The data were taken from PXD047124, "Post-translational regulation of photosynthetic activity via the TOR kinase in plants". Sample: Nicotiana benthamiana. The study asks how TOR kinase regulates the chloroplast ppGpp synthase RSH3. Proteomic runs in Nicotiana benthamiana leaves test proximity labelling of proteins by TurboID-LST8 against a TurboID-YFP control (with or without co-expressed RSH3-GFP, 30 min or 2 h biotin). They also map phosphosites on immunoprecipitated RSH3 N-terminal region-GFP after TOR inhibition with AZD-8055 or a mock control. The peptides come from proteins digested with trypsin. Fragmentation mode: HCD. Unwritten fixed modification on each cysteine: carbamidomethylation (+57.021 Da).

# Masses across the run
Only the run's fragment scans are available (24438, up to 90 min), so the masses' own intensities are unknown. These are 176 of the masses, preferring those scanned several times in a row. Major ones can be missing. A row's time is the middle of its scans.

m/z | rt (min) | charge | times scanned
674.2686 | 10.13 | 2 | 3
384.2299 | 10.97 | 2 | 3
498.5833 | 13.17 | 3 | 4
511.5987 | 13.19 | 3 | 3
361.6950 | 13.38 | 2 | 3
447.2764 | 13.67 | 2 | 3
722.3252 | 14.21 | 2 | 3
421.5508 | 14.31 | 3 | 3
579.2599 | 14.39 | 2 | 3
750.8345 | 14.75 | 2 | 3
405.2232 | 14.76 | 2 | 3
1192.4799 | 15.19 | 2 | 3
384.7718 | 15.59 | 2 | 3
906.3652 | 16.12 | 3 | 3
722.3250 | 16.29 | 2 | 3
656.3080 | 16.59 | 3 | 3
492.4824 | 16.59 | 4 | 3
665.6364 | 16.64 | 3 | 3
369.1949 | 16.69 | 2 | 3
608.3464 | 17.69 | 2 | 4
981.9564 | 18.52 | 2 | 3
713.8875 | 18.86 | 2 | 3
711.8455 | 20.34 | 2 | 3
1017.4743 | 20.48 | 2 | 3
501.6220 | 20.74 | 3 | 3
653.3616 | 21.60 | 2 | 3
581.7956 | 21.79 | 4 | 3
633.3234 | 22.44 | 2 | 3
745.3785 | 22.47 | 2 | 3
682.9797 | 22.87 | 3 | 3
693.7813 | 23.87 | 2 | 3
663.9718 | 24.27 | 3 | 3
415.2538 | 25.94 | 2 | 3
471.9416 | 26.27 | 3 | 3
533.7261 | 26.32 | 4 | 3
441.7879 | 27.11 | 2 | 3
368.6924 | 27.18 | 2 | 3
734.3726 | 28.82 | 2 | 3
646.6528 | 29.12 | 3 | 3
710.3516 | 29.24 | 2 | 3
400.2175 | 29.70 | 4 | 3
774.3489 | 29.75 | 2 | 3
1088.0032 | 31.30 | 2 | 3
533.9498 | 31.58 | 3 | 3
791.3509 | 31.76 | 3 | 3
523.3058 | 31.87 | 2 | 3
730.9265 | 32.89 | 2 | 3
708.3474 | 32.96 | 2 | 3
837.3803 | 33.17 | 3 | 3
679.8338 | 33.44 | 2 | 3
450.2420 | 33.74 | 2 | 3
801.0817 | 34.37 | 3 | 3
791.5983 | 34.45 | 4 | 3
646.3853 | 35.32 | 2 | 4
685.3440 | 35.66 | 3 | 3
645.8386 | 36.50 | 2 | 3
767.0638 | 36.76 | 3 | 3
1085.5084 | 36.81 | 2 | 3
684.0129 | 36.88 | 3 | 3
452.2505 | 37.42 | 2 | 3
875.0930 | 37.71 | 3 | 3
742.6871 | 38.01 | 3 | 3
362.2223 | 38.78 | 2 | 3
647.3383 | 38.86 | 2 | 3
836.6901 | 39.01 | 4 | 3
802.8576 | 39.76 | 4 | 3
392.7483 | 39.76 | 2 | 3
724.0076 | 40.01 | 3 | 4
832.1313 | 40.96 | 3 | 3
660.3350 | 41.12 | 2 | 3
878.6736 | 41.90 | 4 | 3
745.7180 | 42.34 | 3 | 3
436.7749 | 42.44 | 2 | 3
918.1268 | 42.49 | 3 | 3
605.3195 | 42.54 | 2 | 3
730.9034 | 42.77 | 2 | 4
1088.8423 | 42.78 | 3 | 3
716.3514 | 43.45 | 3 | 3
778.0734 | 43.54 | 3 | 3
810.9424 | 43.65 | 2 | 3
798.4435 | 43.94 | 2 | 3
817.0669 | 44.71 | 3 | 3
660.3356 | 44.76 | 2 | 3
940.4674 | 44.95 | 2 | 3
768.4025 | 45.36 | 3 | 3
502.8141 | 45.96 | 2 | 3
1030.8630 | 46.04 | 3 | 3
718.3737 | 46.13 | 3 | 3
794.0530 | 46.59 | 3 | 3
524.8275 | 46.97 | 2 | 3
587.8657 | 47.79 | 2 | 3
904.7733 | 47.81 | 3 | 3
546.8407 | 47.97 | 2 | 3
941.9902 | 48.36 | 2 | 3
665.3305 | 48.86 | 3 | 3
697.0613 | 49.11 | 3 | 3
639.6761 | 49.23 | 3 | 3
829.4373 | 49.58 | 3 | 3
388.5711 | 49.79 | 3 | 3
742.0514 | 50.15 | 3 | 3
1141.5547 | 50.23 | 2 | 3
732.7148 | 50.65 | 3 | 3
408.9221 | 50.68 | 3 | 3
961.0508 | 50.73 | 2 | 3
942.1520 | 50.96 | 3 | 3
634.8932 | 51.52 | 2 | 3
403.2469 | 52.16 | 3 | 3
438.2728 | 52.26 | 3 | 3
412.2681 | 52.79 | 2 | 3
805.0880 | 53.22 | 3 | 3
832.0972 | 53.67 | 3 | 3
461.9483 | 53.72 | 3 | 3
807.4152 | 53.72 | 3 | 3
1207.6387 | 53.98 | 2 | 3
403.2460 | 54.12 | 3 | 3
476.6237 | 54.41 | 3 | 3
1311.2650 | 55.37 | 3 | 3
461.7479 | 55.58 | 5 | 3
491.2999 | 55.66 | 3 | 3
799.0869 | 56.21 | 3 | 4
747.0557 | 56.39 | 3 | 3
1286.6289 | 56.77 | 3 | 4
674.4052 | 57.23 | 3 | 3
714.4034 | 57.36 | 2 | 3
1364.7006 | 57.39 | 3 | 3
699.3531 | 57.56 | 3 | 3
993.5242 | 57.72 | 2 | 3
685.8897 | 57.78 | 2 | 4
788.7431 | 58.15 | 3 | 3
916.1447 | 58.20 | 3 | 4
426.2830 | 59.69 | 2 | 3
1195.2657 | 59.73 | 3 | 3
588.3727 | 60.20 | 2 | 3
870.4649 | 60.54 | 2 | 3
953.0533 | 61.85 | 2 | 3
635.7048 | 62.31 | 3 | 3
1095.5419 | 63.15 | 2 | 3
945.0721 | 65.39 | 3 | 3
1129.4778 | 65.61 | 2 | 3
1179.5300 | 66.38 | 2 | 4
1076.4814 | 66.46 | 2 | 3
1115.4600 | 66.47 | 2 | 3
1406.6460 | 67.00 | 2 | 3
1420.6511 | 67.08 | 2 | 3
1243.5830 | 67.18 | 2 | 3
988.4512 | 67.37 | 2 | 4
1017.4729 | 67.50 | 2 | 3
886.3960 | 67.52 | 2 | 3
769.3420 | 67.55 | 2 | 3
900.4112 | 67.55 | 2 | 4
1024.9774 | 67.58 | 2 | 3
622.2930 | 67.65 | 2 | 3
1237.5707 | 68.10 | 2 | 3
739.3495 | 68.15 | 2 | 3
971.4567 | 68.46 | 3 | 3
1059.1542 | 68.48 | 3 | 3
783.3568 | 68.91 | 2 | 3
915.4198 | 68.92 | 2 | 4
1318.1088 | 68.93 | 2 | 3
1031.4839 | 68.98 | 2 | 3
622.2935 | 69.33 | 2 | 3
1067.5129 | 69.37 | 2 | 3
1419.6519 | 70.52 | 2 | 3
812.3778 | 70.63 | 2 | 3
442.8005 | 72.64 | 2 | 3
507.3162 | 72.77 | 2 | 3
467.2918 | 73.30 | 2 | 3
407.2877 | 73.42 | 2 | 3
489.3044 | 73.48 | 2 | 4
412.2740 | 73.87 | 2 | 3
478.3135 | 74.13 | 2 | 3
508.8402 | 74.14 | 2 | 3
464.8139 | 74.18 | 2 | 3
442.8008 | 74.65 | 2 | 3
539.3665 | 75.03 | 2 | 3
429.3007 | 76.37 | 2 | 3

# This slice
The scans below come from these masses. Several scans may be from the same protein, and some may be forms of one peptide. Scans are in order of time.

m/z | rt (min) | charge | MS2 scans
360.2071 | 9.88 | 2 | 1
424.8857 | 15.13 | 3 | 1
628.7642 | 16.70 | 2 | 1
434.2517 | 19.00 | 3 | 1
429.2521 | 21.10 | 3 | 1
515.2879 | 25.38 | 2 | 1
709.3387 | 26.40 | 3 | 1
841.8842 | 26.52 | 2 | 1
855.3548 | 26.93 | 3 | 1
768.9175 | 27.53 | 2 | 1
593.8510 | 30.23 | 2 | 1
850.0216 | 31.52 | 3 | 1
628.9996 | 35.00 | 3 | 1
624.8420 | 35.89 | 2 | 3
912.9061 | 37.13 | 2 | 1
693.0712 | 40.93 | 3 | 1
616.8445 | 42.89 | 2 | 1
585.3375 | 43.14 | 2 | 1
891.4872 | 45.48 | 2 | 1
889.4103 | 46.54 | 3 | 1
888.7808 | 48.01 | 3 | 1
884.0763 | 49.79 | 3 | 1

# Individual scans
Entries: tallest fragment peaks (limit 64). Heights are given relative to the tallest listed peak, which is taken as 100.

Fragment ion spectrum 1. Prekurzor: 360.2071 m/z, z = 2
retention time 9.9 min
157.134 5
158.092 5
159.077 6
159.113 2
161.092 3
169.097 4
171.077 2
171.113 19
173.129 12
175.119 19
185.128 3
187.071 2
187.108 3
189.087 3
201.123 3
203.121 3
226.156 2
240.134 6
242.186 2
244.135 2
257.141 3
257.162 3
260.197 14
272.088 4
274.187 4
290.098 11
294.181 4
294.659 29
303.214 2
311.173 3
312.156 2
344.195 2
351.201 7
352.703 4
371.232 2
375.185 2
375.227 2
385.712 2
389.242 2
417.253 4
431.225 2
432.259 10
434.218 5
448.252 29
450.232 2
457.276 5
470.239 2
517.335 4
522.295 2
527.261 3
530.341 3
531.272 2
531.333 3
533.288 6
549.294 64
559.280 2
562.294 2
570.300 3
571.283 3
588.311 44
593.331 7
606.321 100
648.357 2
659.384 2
Putative peptide: LGTSSVR (probable)
Ion assignments: y1 at 175.119, y2 at 274.187, y4 at 448.252, y5 at 549.294, y6 at 606.321, b2 at 171.113, y1-NH3 at 158.092, y2-NH3 at 257.162, y3-NH3 at 344.195, y4-NH3 at 431.225, y6-H2O at 588.311, y6-H2O²⁺ at 294.659, parent-H2O²⁺ at 351.201, GT internal at 159.077, SV-CO internal at 159.113, TS-CO internal at 161.092, SV-H2O internal at 169.097, TS-H2O internal at 171.077, SV internal at 187.108, TS internal at 189.087, TSSV internal at 375.185

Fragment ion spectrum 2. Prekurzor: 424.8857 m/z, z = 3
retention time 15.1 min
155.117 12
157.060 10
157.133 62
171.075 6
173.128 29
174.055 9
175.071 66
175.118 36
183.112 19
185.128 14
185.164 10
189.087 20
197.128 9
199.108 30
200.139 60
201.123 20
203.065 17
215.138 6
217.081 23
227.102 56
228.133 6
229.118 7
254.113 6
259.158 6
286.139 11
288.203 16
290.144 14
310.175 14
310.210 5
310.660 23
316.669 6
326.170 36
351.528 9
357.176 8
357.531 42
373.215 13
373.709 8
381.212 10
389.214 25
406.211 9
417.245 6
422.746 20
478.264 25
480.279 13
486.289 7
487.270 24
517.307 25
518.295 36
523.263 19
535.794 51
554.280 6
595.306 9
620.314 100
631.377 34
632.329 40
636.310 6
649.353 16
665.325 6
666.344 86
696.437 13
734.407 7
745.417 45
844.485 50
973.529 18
Putative peptide: DSPEVIDKVDR (confident)
Ion assignments: y1 at 175.118, y2 at 290.144, y3 at 389.214, y4 at 517.307, y4²⁺ at 259.158, y5 at 632.329, y5²⁺ at 316.669, y6 at 745.417, y6²⁺ at 373.215, y7 at 844.485, y7²⁺ at 422.746, y8 at 973.529, y8²⁺ at 487.270, y9²⁺ at 535.794, y9³⁺ at 357.531, b2 at 203.065, y8-H2O²⁺ at 478.264, a2 at 175.071, PEV internal at 326.170, PEVID internal at 554.280
Likely co-fragmented peptide: AIADVAYK (2+), giving b2 at 185.128, y2 at 310.175, y3 at 381.212, y4 at 480.279, y5 at 595.306, y6 at 666.344

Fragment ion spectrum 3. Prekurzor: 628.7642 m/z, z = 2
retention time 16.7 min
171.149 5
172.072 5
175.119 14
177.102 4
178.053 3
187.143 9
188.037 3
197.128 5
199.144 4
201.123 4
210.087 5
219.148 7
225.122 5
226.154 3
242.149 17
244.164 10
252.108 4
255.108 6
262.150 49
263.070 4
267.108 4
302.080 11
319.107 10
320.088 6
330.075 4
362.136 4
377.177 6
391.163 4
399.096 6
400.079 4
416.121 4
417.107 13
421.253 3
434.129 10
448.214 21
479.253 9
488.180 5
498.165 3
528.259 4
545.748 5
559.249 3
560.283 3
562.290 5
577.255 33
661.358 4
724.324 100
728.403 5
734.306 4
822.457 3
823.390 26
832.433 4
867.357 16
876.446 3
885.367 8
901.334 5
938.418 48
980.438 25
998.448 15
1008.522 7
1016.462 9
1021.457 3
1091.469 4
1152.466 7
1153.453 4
Putative peptide: NGM[Oxidation]DVFEADSR (confident)
Ion assignments: y1 at 175.119, y2 at 262.150, y3 at 377.177, y4 at 448.214, y5 at 577.255, y6 at 724.324, y7 at 823.390, y8 at 938.418, b2 at 172.072, b3 at 319.107, b4 at 434.129, y5-H2O at 559.249, y9-CH4SO at 1021.457, b3-CH4SO at 255.108, b3-NH3 at 302.080, b4-H2O at 416.121, b4-NH3 at 417.107, M[Oxidation]D internal at 263.070, GM[Oxidation]D internal at 320.088, M[Oxidation]DV internal at 362.136

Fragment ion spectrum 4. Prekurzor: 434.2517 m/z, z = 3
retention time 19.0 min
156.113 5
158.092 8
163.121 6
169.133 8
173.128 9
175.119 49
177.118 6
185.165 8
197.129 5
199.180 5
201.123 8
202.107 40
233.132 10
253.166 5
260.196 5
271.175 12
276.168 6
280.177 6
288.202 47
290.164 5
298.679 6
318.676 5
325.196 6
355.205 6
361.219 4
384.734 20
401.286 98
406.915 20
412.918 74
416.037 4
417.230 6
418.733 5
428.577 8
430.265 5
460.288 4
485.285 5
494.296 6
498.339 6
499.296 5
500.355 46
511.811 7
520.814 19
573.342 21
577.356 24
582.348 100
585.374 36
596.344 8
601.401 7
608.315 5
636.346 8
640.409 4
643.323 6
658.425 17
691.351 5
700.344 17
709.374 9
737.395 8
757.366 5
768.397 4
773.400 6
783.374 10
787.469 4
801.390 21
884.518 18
Putative peptide: M[Oxidation]LRPEGTVIIR (confident)
Ion assignments: y1 at 175.119, y2 at 288.202, y3 at 401.286, y4 at 500.355, y5 at 601.401, y6 at 658.425, y7 at 787.469, y8 at 884.518, y9²⁺ at 520.814, y10²⁺ at 577.356, b3 at 417.230, b5 at 643.323, b6 at 700.344, b7 at 801.390, y1-NH3 at 158.092, y2-NH3 at 271.175, y6-H2O at 640.409, y9-H2O²⁺ at 511.811, b2-CH4SO at 197.129, b6-CH4SO at 636.346, b7-CH4SO at 737.395, b7-H2O at 783.374, a2 at 233.132, a7 at 773.400, parent-CH4SO³⁺ at 412.918, parent-NH3³⁺ at 428.577, TV-CO internal at 173.128, TV internal at 201.123

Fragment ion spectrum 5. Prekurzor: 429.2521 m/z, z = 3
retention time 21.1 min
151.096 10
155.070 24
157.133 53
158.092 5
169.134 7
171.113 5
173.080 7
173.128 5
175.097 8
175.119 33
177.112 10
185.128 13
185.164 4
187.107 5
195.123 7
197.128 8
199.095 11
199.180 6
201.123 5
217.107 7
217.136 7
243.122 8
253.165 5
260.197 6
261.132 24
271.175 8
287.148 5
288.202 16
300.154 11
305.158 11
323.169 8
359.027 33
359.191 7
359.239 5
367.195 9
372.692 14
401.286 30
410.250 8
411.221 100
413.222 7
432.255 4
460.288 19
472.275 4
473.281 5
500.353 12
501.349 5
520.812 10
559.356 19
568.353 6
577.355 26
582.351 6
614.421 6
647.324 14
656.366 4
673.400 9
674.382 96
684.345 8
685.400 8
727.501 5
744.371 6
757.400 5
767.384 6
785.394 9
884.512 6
Putative peptide: MLRPEGTVIIR as its M+1 isotope (confident)
Ion assignments: y1 at 175.119, y2 at 288.202, y3 at 401.286, y4 at 500.353, y8 at 884.512, y9²⁺ at 520.812, y10²⁺ at 577.355, b3²⁺ at 201.123, b6 at 684.345, b7 at 785.394, y1-NH3 at 158.092, y2-NH3 at 271.175, y10-H2O²⁺ at 568.353, b5-H2O²⁺ at 305.158, b7-H2O at 767.384, a2 at 217.136, a7 at 757.400

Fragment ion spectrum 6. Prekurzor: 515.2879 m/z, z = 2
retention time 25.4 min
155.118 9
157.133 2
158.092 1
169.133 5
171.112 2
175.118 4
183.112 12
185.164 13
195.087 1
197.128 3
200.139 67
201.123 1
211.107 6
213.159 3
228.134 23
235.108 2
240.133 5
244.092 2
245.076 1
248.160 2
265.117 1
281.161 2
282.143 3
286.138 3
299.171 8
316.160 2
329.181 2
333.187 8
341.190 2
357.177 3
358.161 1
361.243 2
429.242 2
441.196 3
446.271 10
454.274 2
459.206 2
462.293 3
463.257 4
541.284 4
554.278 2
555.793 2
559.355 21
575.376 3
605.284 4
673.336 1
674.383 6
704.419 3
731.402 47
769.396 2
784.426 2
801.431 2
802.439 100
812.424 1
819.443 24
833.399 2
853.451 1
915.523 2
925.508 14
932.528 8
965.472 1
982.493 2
Putative peptide: not identified

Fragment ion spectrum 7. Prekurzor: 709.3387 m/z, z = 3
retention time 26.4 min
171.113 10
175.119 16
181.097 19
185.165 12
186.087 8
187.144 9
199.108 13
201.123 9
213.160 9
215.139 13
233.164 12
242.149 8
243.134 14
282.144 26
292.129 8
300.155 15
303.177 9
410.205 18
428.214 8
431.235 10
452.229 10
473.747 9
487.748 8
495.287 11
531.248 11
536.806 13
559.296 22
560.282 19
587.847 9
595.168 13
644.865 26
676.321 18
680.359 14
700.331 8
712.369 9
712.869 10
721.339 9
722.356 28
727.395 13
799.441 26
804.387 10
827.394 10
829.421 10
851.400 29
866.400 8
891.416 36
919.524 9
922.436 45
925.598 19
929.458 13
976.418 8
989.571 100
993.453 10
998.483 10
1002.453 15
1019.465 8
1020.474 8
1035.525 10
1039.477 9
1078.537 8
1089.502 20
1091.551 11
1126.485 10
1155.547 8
Putative peptide: AAANTYCQLLQSQSDNNVK as its M+1 isotope (probable)
Ion assignments: y6 at 676.321, y7 at 804.387, y8 at 891.416, y9 at 1019.465, b9 at 993.453, y9-NH3 at 1002.453, b9-NH3 at 976.418, b10-NH3 at 1089.502, y9+i at 1020.474

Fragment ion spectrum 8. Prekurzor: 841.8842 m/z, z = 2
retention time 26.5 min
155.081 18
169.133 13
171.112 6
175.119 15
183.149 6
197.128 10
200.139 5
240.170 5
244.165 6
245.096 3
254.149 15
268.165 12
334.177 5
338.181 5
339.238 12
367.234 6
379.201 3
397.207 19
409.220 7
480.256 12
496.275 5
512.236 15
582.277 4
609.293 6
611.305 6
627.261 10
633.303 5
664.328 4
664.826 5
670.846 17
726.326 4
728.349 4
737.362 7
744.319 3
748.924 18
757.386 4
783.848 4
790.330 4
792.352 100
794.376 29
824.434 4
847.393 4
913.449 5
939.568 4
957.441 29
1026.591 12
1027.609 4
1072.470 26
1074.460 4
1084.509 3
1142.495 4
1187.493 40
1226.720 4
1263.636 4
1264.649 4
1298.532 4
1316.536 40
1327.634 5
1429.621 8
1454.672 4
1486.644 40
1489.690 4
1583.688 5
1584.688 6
Putative peptide: VPGLEDDYGQEAAYR (confident)
Ion assignments: y1 at 175.119, y2 at 338.181, y3 at 409.220, y4 at 480.256, y5 at 609.293, y6 at 737.362, y7 at 794.376, y8 at 957.441, y9 at 1072.470, y10 at 1187.493, y11 at 1316.536, y12 at 1429.621, y13 at 1486.644, y14 at 1583.688, y14²⁺ at 792.352, b2 at 197.128, b3 at 254.149, b4 at 367.234, b5 at 496.275, b6 at 611.305, b7 at 726.326, b10 at 1074.460, y11-H2O at 1298.532, a2 at 169.133, a4 at 339.238, PG internal at 155.081, GL internal at 171.112, PGL internal at 268.165, PGLE internal at 397.207, PGLED internal at 512.236, PGLEDD internal at 627.261, y14+i at 1584.688

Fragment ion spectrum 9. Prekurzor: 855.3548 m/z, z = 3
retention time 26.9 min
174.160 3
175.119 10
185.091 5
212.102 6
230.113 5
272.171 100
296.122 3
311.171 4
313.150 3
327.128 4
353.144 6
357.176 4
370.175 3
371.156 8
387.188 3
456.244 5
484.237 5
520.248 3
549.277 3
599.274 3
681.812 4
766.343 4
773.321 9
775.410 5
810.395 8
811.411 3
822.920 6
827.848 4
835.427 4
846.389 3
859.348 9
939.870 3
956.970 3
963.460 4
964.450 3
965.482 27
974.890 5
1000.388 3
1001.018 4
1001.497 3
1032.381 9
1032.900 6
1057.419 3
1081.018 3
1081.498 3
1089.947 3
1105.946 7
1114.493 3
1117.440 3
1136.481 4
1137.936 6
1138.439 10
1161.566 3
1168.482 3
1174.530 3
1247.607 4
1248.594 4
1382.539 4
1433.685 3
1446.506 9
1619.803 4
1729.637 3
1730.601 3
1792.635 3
Putative peptide: QTTGIDACPADYVDHM[Oxidation]PCEDPR (probable)
Ion assignments: y1 at 175.119, y2 at 272.171, y6 at 773.321, y8 at 1057.419, y14²⁺ at 859.348, y16²⁺ at 974.890, y17²⁺ at 1032.381, y19²⁺ at 1117.440, b2 at 230.113, b2-H2O at 212.102, b3-H2O at 313.150, b4-H2O at 370.175, b4-NH3 at 371.156, b5-NH3 at 484.237, b6-NH3 at 599.274, b20-H2O²⁺ at 1137.936, b20-NH3²⁺ at 1138.439, GIDA internal at 357.176, TGID internal at 387.188

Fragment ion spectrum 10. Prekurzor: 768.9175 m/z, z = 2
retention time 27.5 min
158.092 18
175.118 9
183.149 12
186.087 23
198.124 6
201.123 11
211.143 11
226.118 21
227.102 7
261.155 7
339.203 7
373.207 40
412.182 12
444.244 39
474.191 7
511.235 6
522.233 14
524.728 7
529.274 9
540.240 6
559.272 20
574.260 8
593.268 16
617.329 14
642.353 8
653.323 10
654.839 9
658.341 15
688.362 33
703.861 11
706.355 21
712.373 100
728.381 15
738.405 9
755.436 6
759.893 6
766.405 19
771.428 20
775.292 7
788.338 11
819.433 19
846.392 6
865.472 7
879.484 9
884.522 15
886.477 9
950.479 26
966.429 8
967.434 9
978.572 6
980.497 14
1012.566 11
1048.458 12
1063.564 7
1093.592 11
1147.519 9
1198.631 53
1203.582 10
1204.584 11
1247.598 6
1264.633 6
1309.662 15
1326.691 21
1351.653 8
Putative peptide: LPQGEQLLVDAPEK (confident)
Ion assignments: y3 at 373.207, y4 at 444.244, y5 at 559.272, y6 at 658.341, y7 at 771.428, y9 at 1012.566, y11 at 1198.631, y12 at 1326.691, y13²⁺ at 712.373, b2 at 211.143, b3 at 339.203, b6 at 653.323, b7 at 766.405, b8 at 879.484, b9 at 978.572, b10 at 1093.592, y12-NH3 at 1309.662, y12-H2O²⁺ at 654.839, y13-NH3²⁺ at 703.861, a2 at 183.149, QG-CO internal at 158.092, QG internal at 186.087, PQ-CO internal at 198.124, PQ internal at 226.118, PE internal at 227.102, PQGE internal at 412.182, PQGEQ internal at 540.240

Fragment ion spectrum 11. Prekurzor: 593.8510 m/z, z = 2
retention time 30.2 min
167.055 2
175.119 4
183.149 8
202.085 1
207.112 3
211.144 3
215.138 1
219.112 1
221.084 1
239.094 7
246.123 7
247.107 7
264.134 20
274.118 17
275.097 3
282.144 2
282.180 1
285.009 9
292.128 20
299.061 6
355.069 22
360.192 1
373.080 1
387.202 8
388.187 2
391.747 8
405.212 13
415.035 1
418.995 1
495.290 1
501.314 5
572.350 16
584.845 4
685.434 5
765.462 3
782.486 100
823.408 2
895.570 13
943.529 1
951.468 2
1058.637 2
Putative peptide: QYIPIAGGVLR (confident)
Ion assignments: y1 at 175.119, y5 at 501.314, y6 at 572.350, y7 at 685.434, y8 at 782.486, y8²⁺ at 391.747, y9 at 895.570, y10 at 1058.637, b2 at 292.128, b3 at 405.212, y8-NH3 at 765.462, b2-H2O at 274.118, b3-H2O at 387.202, b3-NH3 at 388.187, a2 at 264.134, parent-H2O²⁺ at 584.845, IP-CO internal at 183.149, IP internal at 211.144, PIA internal at 282.180, PIAGGV internal at 495.290

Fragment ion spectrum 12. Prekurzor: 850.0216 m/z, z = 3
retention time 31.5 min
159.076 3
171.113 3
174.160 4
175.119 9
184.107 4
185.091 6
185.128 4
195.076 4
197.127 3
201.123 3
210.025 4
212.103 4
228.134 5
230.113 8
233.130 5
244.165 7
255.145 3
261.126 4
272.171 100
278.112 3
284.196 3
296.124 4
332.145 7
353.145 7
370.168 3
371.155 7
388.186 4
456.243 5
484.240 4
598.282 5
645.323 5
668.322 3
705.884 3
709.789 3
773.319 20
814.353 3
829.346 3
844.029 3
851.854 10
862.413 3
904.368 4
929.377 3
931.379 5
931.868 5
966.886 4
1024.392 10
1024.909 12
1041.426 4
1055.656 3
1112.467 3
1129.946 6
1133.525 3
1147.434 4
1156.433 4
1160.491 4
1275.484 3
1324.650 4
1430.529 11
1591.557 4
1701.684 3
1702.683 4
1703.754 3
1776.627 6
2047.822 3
Relative to scan 9, this peptide measures about 16.00 Da lighter. Shared peaks include that scan's b2, y1, y2 and y6. Shifted by that mass, divided by the ion's charge: scan 9's y8 to 1041.426, y16²⁺ to 966.886, y17²⁺ to 1024.392.
Putative peptide: QTTGIDACPADYVDHMPCEDPR (confident)
Ion assignments: y1 at 175.119, y2 at 272.171, y6 at 773.319, y7 at 904.368, y8 at 1041.426, y9 at 1156.433, y11²⁺ at 709.789, y14 at 1701.684, y15²⁺ at 931.379, y16²⁺ at 966.886, y17 at 2047.822, y17²⁺ at 1024.392, b2 at 230.113, b4 at 388.186, y2-NH3 at 255.145, b2-H2O at 212.103, b4-H2O at 370.168, b4-NH3 at 371.155, b5-NH3 at 484.240, b6-H2O at 598.282, b8-H2O at 829.346, b11-H2O at 1112.467, b15-NH3²⁺ at 814.353, b20-H2O²⁺ at 1129.946, parent-H2O³⁺ at 844.029, TG internal at 159.076, GI internal at 171.113, y14+i at 1702.683

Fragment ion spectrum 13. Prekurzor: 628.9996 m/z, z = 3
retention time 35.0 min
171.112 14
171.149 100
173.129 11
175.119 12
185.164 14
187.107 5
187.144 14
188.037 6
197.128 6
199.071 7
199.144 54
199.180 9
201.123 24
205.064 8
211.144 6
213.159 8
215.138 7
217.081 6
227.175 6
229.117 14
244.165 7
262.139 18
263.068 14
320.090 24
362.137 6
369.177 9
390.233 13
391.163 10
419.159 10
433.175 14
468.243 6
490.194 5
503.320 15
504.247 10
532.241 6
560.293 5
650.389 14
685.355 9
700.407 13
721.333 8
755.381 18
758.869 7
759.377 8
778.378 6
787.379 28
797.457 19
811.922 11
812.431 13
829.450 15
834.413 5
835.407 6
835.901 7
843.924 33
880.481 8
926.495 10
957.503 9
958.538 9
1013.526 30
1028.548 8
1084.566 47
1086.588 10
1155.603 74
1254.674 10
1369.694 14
Putative peptide: VVIGM[Oxidation]DVAASEFFLKDK (confident)
Ion assignments: y2 at 262.139, y3 at 390.233, y4 at 503.320, y5 at 650.389, y6 at 797.457, y7 at 926.495, y8 at 1013.526, y9 at 1084.566, y10 at 1155.603, y11 at 1254.674, y12 at 1369.694, y12²⁺ at 685.355, y13²⁺ at 758.869, y14²⁺ at 787.379, y15²⁺ at 843.924, b2 at 199.144, b15²⁺ at 812.431, y3-NH3²⁺ at 187.107, y14-CH4SO²⁺ at 755.381, y14-H2O²⁺ at 778.378, y15-CH4SO²⁺ at 811.922, y15-NH3²⁺ at 835.407, a2 at 171.149, IG internal at 171.112, VI-CO internal at 185.164, SE-H2O internal at 199.071, GM[Oxidation] internal at 205.064, VI internal at 213.159, SE internal at 217.081, M[Oxidation]D internal at 263.068, GM[Oxidation]D internal at 320.090, M[Oxidation]DV internal at 362.137, GM[Oxidation]DV internal at 419.159, IGM[Oxidation]D internal at 433.175, y13²⁺+i at 759.377, y15-NH3²⁺+i at 835.901

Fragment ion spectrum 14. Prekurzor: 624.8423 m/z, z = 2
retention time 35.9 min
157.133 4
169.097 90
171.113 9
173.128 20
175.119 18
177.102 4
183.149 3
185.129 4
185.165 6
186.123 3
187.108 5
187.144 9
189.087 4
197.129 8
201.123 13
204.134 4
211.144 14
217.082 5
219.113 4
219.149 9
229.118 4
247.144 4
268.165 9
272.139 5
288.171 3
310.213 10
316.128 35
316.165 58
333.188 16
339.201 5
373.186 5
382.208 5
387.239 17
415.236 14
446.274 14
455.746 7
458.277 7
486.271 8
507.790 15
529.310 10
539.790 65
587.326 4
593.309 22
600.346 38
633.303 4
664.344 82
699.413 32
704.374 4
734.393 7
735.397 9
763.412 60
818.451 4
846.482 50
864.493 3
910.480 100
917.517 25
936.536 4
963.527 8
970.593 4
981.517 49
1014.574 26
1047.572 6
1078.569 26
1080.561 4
Putative peptide: GIPAFVAM[Oxidation]LGTR (confident)
Ion assignments: y1 at 175.119, y3 at 333.188, y4 at 446.274, y5 at 593.309, y6 at 664.344, y7 at 763.412, y7²⁺ at 382.208, y8 at 910.480, y8²⁺ at 455.746, y9 at 981.517, y10 at 1078.569, y10²⁺ at 539.790, b2 at 171.113, b3 at 268.165, b4 at 339.201, b5 at 486.271, y5-CH4SO at 529.310, y6-CH4SO at 600.346, y7-CH4SO at 699.413, y8-CH4SO at 846.482, y9-CH4SO at 917.517, y10-CH4SO at 1014.574, y10-CH4SO²⁺ at 507.790, y11-H2O²⁺ at 587.326, a5 at 458.277, PA internal at 169.097, IP-CO internal at 183.149, IP internal at 211.144, AF internal at 219.113, FV-CO internal at 219.149, FV internal at 247.144, PAF internal at 316.165, PAFV internal at 415.236, PAFVAM[Oxidation] internal at 633.303

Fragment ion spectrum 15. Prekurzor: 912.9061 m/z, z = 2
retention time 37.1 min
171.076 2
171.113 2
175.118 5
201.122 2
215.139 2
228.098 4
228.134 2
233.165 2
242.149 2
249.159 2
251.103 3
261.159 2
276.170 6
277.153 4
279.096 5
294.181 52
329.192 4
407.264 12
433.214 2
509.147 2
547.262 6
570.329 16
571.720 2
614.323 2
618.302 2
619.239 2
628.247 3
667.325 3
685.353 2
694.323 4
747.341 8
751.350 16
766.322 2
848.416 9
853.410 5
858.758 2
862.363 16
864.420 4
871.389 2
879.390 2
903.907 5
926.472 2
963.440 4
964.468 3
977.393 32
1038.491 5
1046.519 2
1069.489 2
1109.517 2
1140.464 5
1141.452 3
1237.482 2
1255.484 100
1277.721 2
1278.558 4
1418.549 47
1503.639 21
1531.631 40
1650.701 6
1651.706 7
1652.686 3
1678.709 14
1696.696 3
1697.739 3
Putative peptide: [Acetyl]-AGGYRAEDDYDYLFK (confident)
Ion assignments: y2 at 294.181, y3 at 407.264, y4 at 570.329, y5 at 685.353, y6 at 848.416, y7 at 963.440, y10 at 1278.558, b2 at 171.076, b3 at 228.098, b5 at 547.262, b6 at 618.302, b7 at 747.341, b8 at 862.363, b9 at 977.393, b10 at 1140.464, b11 at 1255.484, b11²⁺ at 628.247, b12 at 1418.549, b13 at 1531.631, b13²⁺ at 766.322, b14 at 1678.709, y2-H2O at 276.170, y2-NH3 at 277.153, b11-H2O at 1237.482, b11-H2O²⁺ at 619.239, a13 at 1503.639, a14 at 1650.701, parent-H2O²⁺ at 903.907, LF-CO internal at 233.165, DY-CO internal at 251.103, LF internal at 261.159, DY internal at 279.096, DDYD internal at 509.147, a14+i at 1651.706

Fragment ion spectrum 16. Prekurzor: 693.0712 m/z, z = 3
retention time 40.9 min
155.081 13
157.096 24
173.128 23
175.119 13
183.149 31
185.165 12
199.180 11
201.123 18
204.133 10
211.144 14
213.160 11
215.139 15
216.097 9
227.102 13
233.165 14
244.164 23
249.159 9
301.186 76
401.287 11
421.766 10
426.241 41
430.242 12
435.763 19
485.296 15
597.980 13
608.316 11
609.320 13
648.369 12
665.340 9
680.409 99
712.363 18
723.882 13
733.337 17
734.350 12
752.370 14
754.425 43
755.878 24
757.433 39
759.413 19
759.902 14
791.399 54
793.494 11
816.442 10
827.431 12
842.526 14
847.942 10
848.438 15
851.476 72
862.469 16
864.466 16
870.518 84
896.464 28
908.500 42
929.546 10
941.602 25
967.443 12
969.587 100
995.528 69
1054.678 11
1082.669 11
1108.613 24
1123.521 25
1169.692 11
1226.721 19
Putative peptide: LLRPGGYLVISGPPVQWPK (confident)
Ion assignments: y2 at 244.164, y3 at 430.242, y6 at 754.425, y7 at 851.476, y7²⁺ at 426.241, y8 at 908.500, y9 at 995.528, y10 at 1108.613, b7 at 757.433, b8 at 870.518, b8²⁺ at 435.763, b9 at 969.587, b9²⁺ at 485.296, b10 at 1082.669, b11 at 1169.692, b12 at 1226.721, a2 at 199.180, a8 at 842.526, a10 at 1054.678, PG internal at 155.081, IS-CO internal at 173.128, LV-CO internal at 185.165, IS internal at 201.123, LV internal at 213.160, PPVQW internal at 608.316

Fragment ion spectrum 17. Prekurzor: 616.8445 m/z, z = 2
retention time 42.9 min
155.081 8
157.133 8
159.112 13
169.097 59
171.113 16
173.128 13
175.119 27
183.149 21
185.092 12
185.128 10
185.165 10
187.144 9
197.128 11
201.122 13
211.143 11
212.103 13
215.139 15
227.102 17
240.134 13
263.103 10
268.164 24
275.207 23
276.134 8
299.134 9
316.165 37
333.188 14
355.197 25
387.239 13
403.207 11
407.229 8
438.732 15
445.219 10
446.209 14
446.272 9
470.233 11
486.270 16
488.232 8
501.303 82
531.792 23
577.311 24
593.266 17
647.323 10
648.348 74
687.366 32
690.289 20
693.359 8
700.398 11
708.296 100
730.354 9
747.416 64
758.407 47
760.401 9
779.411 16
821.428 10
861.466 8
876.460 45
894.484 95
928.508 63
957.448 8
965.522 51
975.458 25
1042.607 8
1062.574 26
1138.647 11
Relative to scan 14, this peptide measures about 16.00 Da lighter. Recurring here: that scan's b2, b3, b5, y1, y3 and y4. Shifted by that mass: that scan's y5 to 577.311, y6 to 648.348, y7 to 747.416, y8 to 894.484, y9 to 965.522.
Putative peptide: GIPAFVAMLGTR (confident)
Ion assignments: y1 at 175.119, y3 at 333.188, y4 at 446.272, y5 at 577.311, y6 at 648.348, y7 at 747.416, y8 at 894.484, y9 at 965.522, y10 at 1062.574, y10²⁺ at 531.792, b2 at 171.113, b3 at 268.164, b5 at 486.270, PAF internal at 316.165

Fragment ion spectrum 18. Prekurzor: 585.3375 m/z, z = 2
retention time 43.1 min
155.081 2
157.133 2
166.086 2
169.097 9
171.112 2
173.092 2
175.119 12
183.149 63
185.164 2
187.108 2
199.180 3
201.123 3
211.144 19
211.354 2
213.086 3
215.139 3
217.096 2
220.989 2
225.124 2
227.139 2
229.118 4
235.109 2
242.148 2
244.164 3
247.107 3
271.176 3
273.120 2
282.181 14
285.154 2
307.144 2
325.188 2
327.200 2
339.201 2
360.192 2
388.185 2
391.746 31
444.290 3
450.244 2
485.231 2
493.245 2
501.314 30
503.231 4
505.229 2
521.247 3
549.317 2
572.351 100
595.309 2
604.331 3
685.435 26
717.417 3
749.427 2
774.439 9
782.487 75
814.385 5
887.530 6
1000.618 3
Relative to scan 11, the neutral mass is about 17.03 Da lighter. The peaks in common include scan 11's y1, y5, y6, y7, y8 and y8²⁺. Shifted by that mass: scan 11's b3 to 388.185.
Putative peptide: [Gln->pyro-Glu]-QYIPIAGGVLR (confident)
Ion assignments: y1 at 175.119, y4 at 444.290, y5 at 501.314, y6 at 572.351, y7 at 685.435, y8 at 782.487, y8²⁺ at 391.746, b3 at 388.185, y2-NH3 at 271.176, a2 at 247.107, a3 at 360.192, IP-CO internal at 183.149, IP internal at 211.144, IAG internal at 242.148, PIA internal at 282.181, AGGV internal at 285.154, GGVL internal at 327.200, PIAG internal at 339.201

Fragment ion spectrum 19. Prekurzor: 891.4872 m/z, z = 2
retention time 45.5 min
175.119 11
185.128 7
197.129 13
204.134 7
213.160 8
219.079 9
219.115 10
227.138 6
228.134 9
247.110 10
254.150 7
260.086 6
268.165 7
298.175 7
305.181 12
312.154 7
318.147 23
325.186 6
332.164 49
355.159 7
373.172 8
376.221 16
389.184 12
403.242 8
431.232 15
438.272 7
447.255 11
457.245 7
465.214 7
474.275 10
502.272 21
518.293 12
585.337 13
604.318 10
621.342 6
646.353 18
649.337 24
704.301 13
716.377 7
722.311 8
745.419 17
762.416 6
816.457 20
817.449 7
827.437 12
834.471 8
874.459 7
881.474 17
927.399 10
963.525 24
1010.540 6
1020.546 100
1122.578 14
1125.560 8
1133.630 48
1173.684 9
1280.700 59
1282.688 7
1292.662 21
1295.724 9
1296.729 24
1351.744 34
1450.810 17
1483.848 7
Putative peptide: LAM[Oxidation]VAFLGFAVQAAATGK (confident)
Ion assignments: y2 at 204.134, y3 at 305.181, y4 at 376.221, y5 at 447.255, y6 at 518.293, y7 at 646.353, y8 at 745.419, y9 at 816.457, y10 at 963.525, y11 at 1020.546, y12 at 1133.630, y13 at 1280.700, y14 at 1351.744, y15 at 1450.810, b2 at 185.128, b3 at 332.164, b4 at 431.232, b5 at 502.272, b6 at 649.337, b7 at 762.416, b3-CH4SO at 268.165, b5-CH4SO at 438.272, b6-CH4SO at 585.337, a5 at 474.275, a6 at 621.342, AM[Oxidation] internal at 219.079, M[Oxidation]V-CO internal at 219.115, VQ internal at 228.134, M[Oxidation]V internal at 247.110, AM[Oxidation]V internal at 318.147, AM[Oxidation]VA internal at 389.184, M[Oxidation]VAF internal at 465.214

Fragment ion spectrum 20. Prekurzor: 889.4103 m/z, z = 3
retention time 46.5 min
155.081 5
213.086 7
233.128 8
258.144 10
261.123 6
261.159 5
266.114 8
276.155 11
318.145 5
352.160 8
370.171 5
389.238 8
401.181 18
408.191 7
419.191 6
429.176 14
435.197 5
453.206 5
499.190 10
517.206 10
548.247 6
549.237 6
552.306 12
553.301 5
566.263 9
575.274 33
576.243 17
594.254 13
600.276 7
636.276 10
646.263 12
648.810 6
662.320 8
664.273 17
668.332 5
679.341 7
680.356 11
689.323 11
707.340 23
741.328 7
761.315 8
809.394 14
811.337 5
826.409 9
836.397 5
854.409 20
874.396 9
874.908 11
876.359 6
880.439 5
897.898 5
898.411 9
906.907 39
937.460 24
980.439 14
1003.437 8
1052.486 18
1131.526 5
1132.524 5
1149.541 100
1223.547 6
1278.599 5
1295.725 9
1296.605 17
Putative peptide: EGPYFIFPGGGTM[Oxidation]FPDGAEQYIEK (confident)
Ion assignments: y2 at 276.155, y3 at 389.238, y4 at 552.306, y5 at 680.356, y6 at 809.394, y7 at 880.439, y8 at 937.460, y9 at 1052.486, y10 at 1149.541, y10²⁺ at 575.274, y11 at 1296.605, y11²⁺ at 648.810, y17²⁺ at 906.907, y18²⁺ at 980.439, b5 at 594.254, b6 at 707.340, b7 at 854.409, y2-H2O at 258.144, y10-H2O at 1131.526, y10-NH3 at 1132.524, y10-H2O²⁺ at 566.263, y11-H2O at 1278.599, y17-CH4SO²⁺ at 874.908, y17-H2O²⁺ at 897.898, b3-H2O at 266.114, b4-H2O at 429.176, b5-H2O at 576.243, b6-H2O at 689.323, b7-H2O at 836.397, a6 at 679.341, a7 at 826.409, GP internal at 155.081, PD internal at 213.086, PY-CO internal at 233.128, PY internal at 261.123, FI internal at 261.159, GPY internal at 318.145, PGGGT internal at 370.171, PYF internal at 408.191, PGGGTM[Oxidation] internal at 517.206

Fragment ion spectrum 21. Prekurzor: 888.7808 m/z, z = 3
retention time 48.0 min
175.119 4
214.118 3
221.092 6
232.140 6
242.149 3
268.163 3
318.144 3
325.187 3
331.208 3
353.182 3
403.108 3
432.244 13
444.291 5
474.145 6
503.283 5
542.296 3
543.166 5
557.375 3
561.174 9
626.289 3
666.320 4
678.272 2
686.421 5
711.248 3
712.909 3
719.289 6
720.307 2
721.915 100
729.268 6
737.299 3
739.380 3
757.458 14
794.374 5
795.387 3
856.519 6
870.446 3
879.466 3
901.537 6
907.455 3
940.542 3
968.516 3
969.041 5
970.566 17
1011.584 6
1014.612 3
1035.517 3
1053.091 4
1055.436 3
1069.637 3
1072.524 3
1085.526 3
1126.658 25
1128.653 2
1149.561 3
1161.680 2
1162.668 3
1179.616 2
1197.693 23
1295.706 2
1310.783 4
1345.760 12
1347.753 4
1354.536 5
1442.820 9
Putative peptide: DGDDASPAPSAAGNQLAGVNVAELLVGR (confident)
Ion assignments: y1 at 175.119, y2 at 232.140, y3 at 331.208, y4 at 444.291, y5 at 557.375, y6 at 686.421, y7 at 757.458, y8 at 856.519, y9 at 970.566, y10 at 1069.637, y11 at 1126.658, y12 at 1197.693, y13 at 1310.783, b4 at 403.108, b5 at 474.145, b6 at 561.174, b8 at 729.268, b12 at 1055.436, b15 at 1354.536, b6-H2O at 543.166, b8-H2O at 711.248, LAG internal at 242.149, SPAP internal at 353.182
Likely co-fragmented peptide: YGLPPSFLSVVLAPSTK (2+), giving b2 at 221.092, y4 at 432.244, y5 at 503.283, y9 at 901.537, y10 at 1014.612, y11 at 1161.680, y14 at 1442.820

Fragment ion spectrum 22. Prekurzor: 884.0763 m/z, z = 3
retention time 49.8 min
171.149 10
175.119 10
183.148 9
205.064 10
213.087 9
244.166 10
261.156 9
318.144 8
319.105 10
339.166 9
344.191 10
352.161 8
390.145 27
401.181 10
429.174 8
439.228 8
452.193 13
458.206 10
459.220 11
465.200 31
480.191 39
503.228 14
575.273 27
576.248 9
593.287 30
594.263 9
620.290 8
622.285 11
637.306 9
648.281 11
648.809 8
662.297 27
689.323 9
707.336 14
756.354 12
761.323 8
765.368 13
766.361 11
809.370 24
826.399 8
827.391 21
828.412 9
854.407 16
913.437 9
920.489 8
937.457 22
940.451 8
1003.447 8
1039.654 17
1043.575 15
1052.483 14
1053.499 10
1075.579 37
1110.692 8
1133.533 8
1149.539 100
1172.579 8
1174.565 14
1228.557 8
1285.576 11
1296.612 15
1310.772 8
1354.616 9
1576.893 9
Relative to scan 20, this peptide measures about 16.00 Da lighter. Shared peaks include that scan's b6, b7, y8, y9, y10, y10²⁺, y11 and y11²⁺.
Putative peptide: EGPYFIFPGGGTMFPDGAEQYIEK (probable)
Ion assignments: y8 at 937.457, y9 at 1052.483, y10 at 1149.539, y10²⁺ at 575.273, y11 at 1296.612, y11²⁺ at 648.809, b5 at 594.263, b6 at 707.336, b7 at 854.407, b13 at 1354.616, y13-NH3²⁺ at 756.354, b4-H2O at 429.174, b5-H2O at 576.248, b6-H2O at 689.323, GPY internal at 318.144
Likely co-fragmented peptide: M[Oxidation]GNALPLTDM[Oxidation]PLGTAIHNIEITLGK (3+), giving b2 at 205.064, b3 at 319.105, b4 at 390.145, b5 at 503.228, y15 at 1576.893

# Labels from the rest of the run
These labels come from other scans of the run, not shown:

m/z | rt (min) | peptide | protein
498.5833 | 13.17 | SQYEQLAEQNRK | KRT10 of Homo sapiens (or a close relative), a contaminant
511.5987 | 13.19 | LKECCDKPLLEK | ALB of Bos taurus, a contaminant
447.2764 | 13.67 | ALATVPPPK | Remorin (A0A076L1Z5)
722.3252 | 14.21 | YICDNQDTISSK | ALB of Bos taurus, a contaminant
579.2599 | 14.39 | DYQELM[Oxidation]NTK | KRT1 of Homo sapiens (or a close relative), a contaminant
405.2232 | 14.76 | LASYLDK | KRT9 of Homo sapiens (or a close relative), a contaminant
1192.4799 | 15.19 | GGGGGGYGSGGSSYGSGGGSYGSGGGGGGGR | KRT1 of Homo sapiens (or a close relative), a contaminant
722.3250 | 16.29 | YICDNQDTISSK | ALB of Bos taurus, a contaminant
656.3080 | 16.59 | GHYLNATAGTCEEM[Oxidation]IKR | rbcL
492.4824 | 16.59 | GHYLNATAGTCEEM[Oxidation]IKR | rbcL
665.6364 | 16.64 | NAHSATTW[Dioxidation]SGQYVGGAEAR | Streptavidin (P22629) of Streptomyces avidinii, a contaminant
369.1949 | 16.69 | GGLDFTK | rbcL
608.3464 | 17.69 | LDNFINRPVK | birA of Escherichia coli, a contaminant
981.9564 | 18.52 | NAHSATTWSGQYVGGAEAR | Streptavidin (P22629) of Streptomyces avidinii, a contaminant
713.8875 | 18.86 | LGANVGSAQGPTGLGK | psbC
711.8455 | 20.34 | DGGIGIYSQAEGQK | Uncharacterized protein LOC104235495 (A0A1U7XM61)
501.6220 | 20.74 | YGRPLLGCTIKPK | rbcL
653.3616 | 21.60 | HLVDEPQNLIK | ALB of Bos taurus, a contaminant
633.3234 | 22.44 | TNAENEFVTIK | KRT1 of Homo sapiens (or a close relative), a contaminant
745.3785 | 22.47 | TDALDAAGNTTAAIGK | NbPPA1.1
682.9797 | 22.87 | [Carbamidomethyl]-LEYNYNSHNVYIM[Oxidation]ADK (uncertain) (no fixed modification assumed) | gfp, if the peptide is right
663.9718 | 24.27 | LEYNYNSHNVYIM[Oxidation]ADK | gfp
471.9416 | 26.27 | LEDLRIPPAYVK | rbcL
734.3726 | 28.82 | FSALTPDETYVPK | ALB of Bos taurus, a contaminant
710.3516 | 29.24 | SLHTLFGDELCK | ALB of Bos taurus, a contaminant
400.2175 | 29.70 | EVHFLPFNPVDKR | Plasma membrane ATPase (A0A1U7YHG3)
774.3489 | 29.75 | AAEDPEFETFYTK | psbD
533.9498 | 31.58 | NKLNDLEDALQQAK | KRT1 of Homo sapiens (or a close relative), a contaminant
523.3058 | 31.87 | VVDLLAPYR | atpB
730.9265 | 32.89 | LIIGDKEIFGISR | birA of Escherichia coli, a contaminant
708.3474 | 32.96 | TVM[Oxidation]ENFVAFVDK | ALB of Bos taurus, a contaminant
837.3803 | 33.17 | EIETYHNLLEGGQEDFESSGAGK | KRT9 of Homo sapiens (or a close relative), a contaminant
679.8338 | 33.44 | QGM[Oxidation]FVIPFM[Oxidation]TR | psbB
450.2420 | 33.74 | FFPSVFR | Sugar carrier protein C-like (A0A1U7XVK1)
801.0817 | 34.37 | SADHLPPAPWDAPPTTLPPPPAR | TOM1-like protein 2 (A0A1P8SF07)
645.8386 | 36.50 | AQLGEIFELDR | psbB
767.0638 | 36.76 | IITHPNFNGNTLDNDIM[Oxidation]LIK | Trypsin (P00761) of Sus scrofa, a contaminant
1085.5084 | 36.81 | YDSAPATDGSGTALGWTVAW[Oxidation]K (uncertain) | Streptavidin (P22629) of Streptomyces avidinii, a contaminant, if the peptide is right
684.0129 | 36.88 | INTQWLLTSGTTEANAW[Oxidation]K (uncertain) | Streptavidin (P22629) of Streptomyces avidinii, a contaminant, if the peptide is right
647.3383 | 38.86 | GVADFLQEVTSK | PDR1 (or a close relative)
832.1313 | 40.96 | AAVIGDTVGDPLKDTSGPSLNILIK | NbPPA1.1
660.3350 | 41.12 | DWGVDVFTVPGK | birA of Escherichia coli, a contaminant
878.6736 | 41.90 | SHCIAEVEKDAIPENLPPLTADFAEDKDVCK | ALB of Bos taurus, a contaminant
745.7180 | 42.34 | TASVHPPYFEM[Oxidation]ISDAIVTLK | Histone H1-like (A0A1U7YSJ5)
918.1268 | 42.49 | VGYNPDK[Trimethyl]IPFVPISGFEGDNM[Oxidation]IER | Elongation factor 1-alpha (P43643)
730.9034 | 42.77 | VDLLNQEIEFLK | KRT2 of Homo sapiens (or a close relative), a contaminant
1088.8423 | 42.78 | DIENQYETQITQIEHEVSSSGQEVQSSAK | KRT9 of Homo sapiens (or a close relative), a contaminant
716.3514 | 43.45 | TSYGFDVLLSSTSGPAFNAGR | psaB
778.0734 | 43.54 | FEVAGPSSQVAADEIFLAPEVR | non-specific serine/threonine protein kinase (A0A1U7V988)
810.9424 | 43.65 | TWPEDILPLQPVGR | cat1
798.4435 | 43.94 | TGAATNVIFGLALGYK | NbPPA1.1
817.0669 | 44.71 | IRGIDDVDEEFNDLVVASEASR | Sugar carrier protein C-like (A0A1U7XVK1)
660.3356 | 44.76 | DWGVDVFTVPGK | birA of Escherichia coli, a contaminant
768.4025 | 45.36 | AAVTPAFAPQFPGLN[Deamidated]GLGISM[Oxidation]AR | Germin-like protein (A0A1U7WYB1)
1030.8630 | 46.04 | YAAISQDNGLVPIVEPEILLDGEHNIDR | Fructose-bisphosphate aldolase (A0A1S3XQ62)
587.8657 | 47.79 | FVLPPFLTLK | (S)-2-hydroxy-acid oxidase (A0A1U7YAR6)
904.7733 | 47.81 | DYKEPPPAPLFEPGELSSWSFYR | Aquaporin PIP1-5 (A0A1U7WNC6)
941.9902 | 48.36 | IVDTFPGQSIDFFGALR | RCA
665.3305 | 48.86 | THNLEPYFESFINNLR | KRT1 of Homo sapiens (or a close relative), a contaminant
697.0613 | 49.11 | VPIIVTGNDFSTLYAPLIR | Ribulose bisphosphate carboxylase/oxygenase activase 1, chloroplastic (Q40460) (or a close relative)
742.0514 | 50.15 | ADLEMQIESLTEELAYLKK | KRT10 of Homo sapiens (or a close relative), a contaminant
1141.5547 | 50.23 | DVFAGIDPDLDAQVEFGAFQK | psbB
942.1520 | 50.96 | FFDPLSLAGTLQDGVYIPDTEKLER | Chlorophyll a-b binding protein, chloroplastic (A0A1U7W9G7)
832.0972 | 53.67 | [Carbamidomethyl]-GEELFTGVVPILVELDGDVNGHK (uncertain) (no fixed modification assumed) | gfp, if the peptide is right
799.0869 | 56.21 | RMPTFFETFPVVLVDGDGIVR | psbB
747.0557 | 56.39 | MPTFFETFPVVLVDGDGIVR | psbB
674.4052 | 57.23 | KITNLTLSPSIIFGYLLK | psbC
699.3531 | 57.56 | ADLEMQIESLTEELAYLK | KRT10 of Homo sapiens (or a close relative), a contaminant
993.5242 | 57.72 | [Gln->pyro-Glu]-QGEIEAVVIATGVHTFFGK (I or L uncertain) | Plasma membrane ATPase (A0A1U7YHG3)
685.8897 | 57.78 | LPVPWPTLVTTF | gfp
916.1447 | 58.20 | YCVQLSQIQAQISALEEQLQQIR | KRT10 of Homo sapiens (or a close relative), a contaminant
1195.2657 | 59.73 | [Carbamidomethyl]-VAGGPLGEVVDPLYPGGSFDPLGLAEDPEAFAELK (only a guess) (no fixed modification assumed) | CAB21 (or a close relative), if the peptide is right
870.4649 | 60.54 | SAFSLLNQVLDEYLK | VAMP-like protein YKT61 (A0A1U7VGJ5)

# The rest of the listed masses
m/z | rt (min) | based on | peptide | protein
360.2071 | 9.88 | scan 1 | LGTSSVR | Methyltransferase (A0A1U7X7I6)
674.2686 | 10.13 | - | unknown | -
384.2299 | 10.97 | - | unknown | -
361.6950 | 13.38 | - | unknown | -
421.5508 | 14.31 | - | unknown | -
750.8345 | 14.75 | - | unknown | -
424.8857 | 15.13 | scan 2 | DSPEVIDKVDR | Methyltransferase (A0A1U7X7I6)
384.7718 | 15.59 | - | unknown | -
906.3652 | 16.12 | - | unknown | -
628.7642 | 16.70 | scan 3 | NGM[Oxidation]DVFEADSR | Methyltransferase (A0A1U7X7I6)
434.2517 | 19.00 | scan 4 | M[Oxidation]LRPEGTVIIR | Methyltransferase (A0A1U7X7I6)
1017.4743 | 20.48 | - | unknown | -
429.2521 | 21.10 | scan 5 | MLRPEGTVIIR as its M+1 isotope | Methyltransferase (A0A1U7X7I6)
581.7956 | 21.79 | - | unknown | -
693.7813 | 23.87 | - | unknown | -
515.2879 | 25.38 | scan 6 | unknown | -
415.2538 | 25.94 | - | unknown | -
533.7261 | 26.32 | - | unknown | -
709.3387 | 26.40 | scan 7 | AAANTYCQLLQSQSDNNVK as its M+1 isotope | Coatomer subunit beta (A0A1S4A0V0)
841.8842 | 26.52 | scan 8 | VPGLEDDYGQEAAYR | Ribonuclease (A0A1U7WAW0)
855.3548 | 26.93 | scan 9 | QTTGIDACPADYVDHM[Oxidation]PCEDPR | Methyltransferase (A0A1U7X7I6)
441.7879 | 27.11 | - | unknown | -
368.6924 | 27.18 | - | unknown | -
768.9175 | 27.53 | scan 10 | LPQGEQLLVDAPEK | Coatomer subunit beta (A0A1S4A0V0)
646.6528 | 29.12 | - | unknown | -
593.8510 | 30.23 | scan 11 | QYIPIAGGVLR | Methyltransferase (A0A1U7X7I6)
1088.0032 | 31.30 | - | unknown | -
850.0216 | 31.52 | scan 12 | QTTGIDACPADYVDHMPCEDPR | Methyltransferase (A0A1U7X7I6)
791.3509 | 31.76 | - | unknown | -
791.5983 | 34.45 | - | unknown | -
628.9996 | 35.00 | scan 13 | VVIGM[Oxidation]DVAASEFFLKDK | a variant or close relative of phosphopyruvate hydratase (A0A1U7VQN7)
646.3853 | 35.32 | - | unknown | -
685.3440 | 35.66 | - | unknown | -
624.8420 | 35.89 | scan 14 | GIPAFVAM[Oxidation]LGTR | Methyltransferase (A0A1U7X7I6)
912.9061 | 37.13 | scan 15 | [Acetyl]-AGGYRAEDDYDYLFK | RAB11B
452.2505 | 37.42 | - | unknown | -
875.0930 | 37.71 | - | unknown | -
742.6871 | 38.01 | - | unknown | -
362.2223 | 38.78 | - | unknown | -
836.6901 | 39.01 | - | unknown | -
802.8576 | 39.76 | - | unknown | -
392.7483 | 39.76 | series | probably a PEG-type polymer or detergent, in a series with steps of C2H4O | -
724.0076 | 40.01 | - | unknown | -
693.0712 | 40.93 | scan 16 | LLRPGGYLVISGPPVQWPK | Methyltransferase (A0A1U7X7I6)
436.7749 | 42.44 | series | probably a PEG-type polymer or detergent, in a series with steps of C2H4O | -
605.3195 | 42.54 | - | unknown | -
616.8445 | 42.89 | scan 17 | GIPAFVAMLGTR | Methyltransferase (A0A1U7X7I6)
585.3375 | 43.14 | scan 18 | [Gln->pyro-Glu]-QYIPIAGGVLR | Methyltransferase (A0A1U7X7I6)
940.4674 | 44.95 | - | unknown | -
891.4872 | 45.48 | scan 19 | LAM[Oxidation]VAFLGFAVQAAATGK | Chlorophyll a-b binding protein, chloroplastic (A0A1U7Z0W2)
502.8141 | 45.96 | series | probably a PEG-type polymer or detergent, in a series with steps of C2H4O | -
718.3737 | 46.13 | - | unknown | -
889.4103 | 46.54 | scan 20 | EGPYFIFPGGGTM[Oxidation]FPDGAEQYIEK | Methyltransferase (A0A1U7X7I6)
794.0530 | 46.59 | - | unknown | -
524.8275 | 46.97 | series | probably a PEG-type polymer or detergent, in a series with steps of C2H4O | -
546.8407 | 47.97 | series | probably a PEG-type polymer or detergent, in a series with steps of C2H4O | -
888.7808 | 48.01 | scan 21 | DGDDASPAPSAAGNQLAGVNVAELLVGR | Ribonuclease (A0A1U7WAW0)
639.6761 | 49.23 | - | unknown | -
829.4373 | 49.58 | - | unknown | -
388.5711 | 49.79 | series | probably a PEG-type polymer or detergent, in a series with steps of C2H4O | -
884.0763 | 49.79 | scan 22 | EGPYFIFPGGGTMFPDGAEQYIEK | Methyltransferase (A0A1U7X7I6)
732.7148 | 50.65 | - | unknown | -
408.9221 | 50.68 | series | probably a PEG-type polymer or detergent, in a series with steps of C2H4O | -
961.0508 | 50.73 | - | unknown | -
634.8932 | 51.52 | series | probably a PEG-type polymer or detergent, in a series with steps of C2H4O | -
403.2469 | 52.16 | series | probably a PEG-type polymer or detergent, in a series with steps of C2H4O | -
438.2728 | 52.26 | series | probably a PEG-type polymer or detergent, in a series with steps of C2H4O | -
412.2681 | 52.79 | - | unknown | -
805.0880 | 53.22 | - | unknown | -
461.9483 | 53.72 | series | probably a PEG-type polymer or detergent, in a series with steps of C2H4O | -
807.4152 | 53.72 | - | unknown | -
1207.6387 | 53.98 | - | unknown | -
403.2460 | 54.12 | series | probably a PEG-type polymer or detergent, in a series with steps of C2H4O | -
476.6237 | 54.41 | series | probably a PEG-type polymer or detergent, in a series with steps of C2H4O | -
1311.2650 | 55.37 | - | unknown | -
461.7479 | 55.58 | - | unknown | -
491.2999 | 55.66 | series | probably a PEG-type polymer or detergent, in a series with steps of C2H4O | -
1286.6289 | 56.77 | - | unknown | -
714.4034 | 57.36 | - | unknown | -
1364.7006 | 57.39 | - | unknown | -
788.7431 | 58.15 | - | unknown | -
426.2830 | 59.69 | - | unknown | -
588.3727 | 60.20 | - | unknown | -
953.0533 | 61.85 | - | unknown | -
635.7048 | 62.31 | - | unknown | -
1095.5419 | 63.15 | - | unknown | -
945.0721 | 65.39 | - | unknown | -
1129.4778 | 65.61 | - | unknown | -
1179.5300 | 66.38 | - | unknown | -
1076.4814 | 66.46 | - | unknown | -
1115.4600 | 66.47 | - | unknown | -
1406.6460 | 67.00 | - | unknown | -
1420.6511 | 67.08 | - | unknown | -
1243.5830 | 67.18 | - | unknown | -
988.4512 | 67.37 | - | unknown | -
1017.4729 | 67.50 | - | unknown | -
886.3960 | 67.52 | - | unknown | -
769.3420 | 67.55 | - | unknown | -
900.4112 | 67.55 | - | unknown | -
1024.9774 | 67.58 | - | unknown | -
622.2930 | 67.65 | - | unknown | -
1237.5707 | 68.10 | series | probably a PEG-type polymer or detergent, in a series with steps of C2H4O | -
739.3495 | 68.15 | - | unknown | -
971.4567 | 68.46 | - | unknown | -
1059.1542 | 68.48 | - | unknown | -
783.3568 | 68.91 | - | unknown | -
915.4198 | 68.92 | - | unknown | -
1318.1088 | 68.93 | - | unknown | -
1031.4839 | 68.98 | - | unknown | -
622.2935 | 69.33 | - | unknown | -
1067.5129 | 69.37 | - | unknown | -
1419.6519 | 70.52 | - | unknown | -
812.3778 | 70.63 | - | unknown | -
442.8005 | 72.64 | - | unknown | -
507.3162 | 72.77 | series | probably a PEG-type polymer or detergent, in a series with steps of C2H4O | -
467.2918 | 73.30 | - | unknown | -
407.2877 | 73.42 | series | probably a PEG-type polymer or detergent, in a series with steps of C2H4O | -
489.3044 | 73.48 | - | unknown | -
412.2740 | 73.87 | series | probably a PEG-type polymer or detergent, in a series with steps of C2H4O | -
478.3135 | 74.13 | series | probably a PEG-type polymer or detergent, in a series with steps of C2H4O | -
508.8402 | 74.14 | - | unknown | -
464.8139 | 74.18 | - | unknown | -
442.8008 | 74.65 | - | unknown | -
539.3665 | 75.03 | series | probably a PEG-type polymer or detergent, in a series with steps of C2H4O | -
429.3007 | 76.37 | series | probably a PEG-type polymer or detergent, in a series with steps of C2H4O | -

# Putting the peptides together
- Scans 1, 2, 3, 4, 5, 9, 11, 12, 14, 16, 17, 18, 20 and 22: 9 peptides of Methyltransferase (LOC104231190, A0A1U7X7I6, Nicotiana sylvestris). These scans cover residues 76-97, 167-190, 193-203, 246-257, 292-310, 411-421, 438-444 and 539-560 of its 599 residues.
- Scans 7 and 10: 2 peptides of Coatomer subunit beta (LOC107792487, A0A1S4A0V0, Nicotiana tabacum). These scans cover residues 161-174 and 278-296 of its 980 residues.
- Scans 8 and 21: 2 peptides of Ribonuclease (LOC104225617, A0A1U7WAW0, Nicotiana sylvestris). These scans cover residues 483-510 and 850-864 of its 980 residues.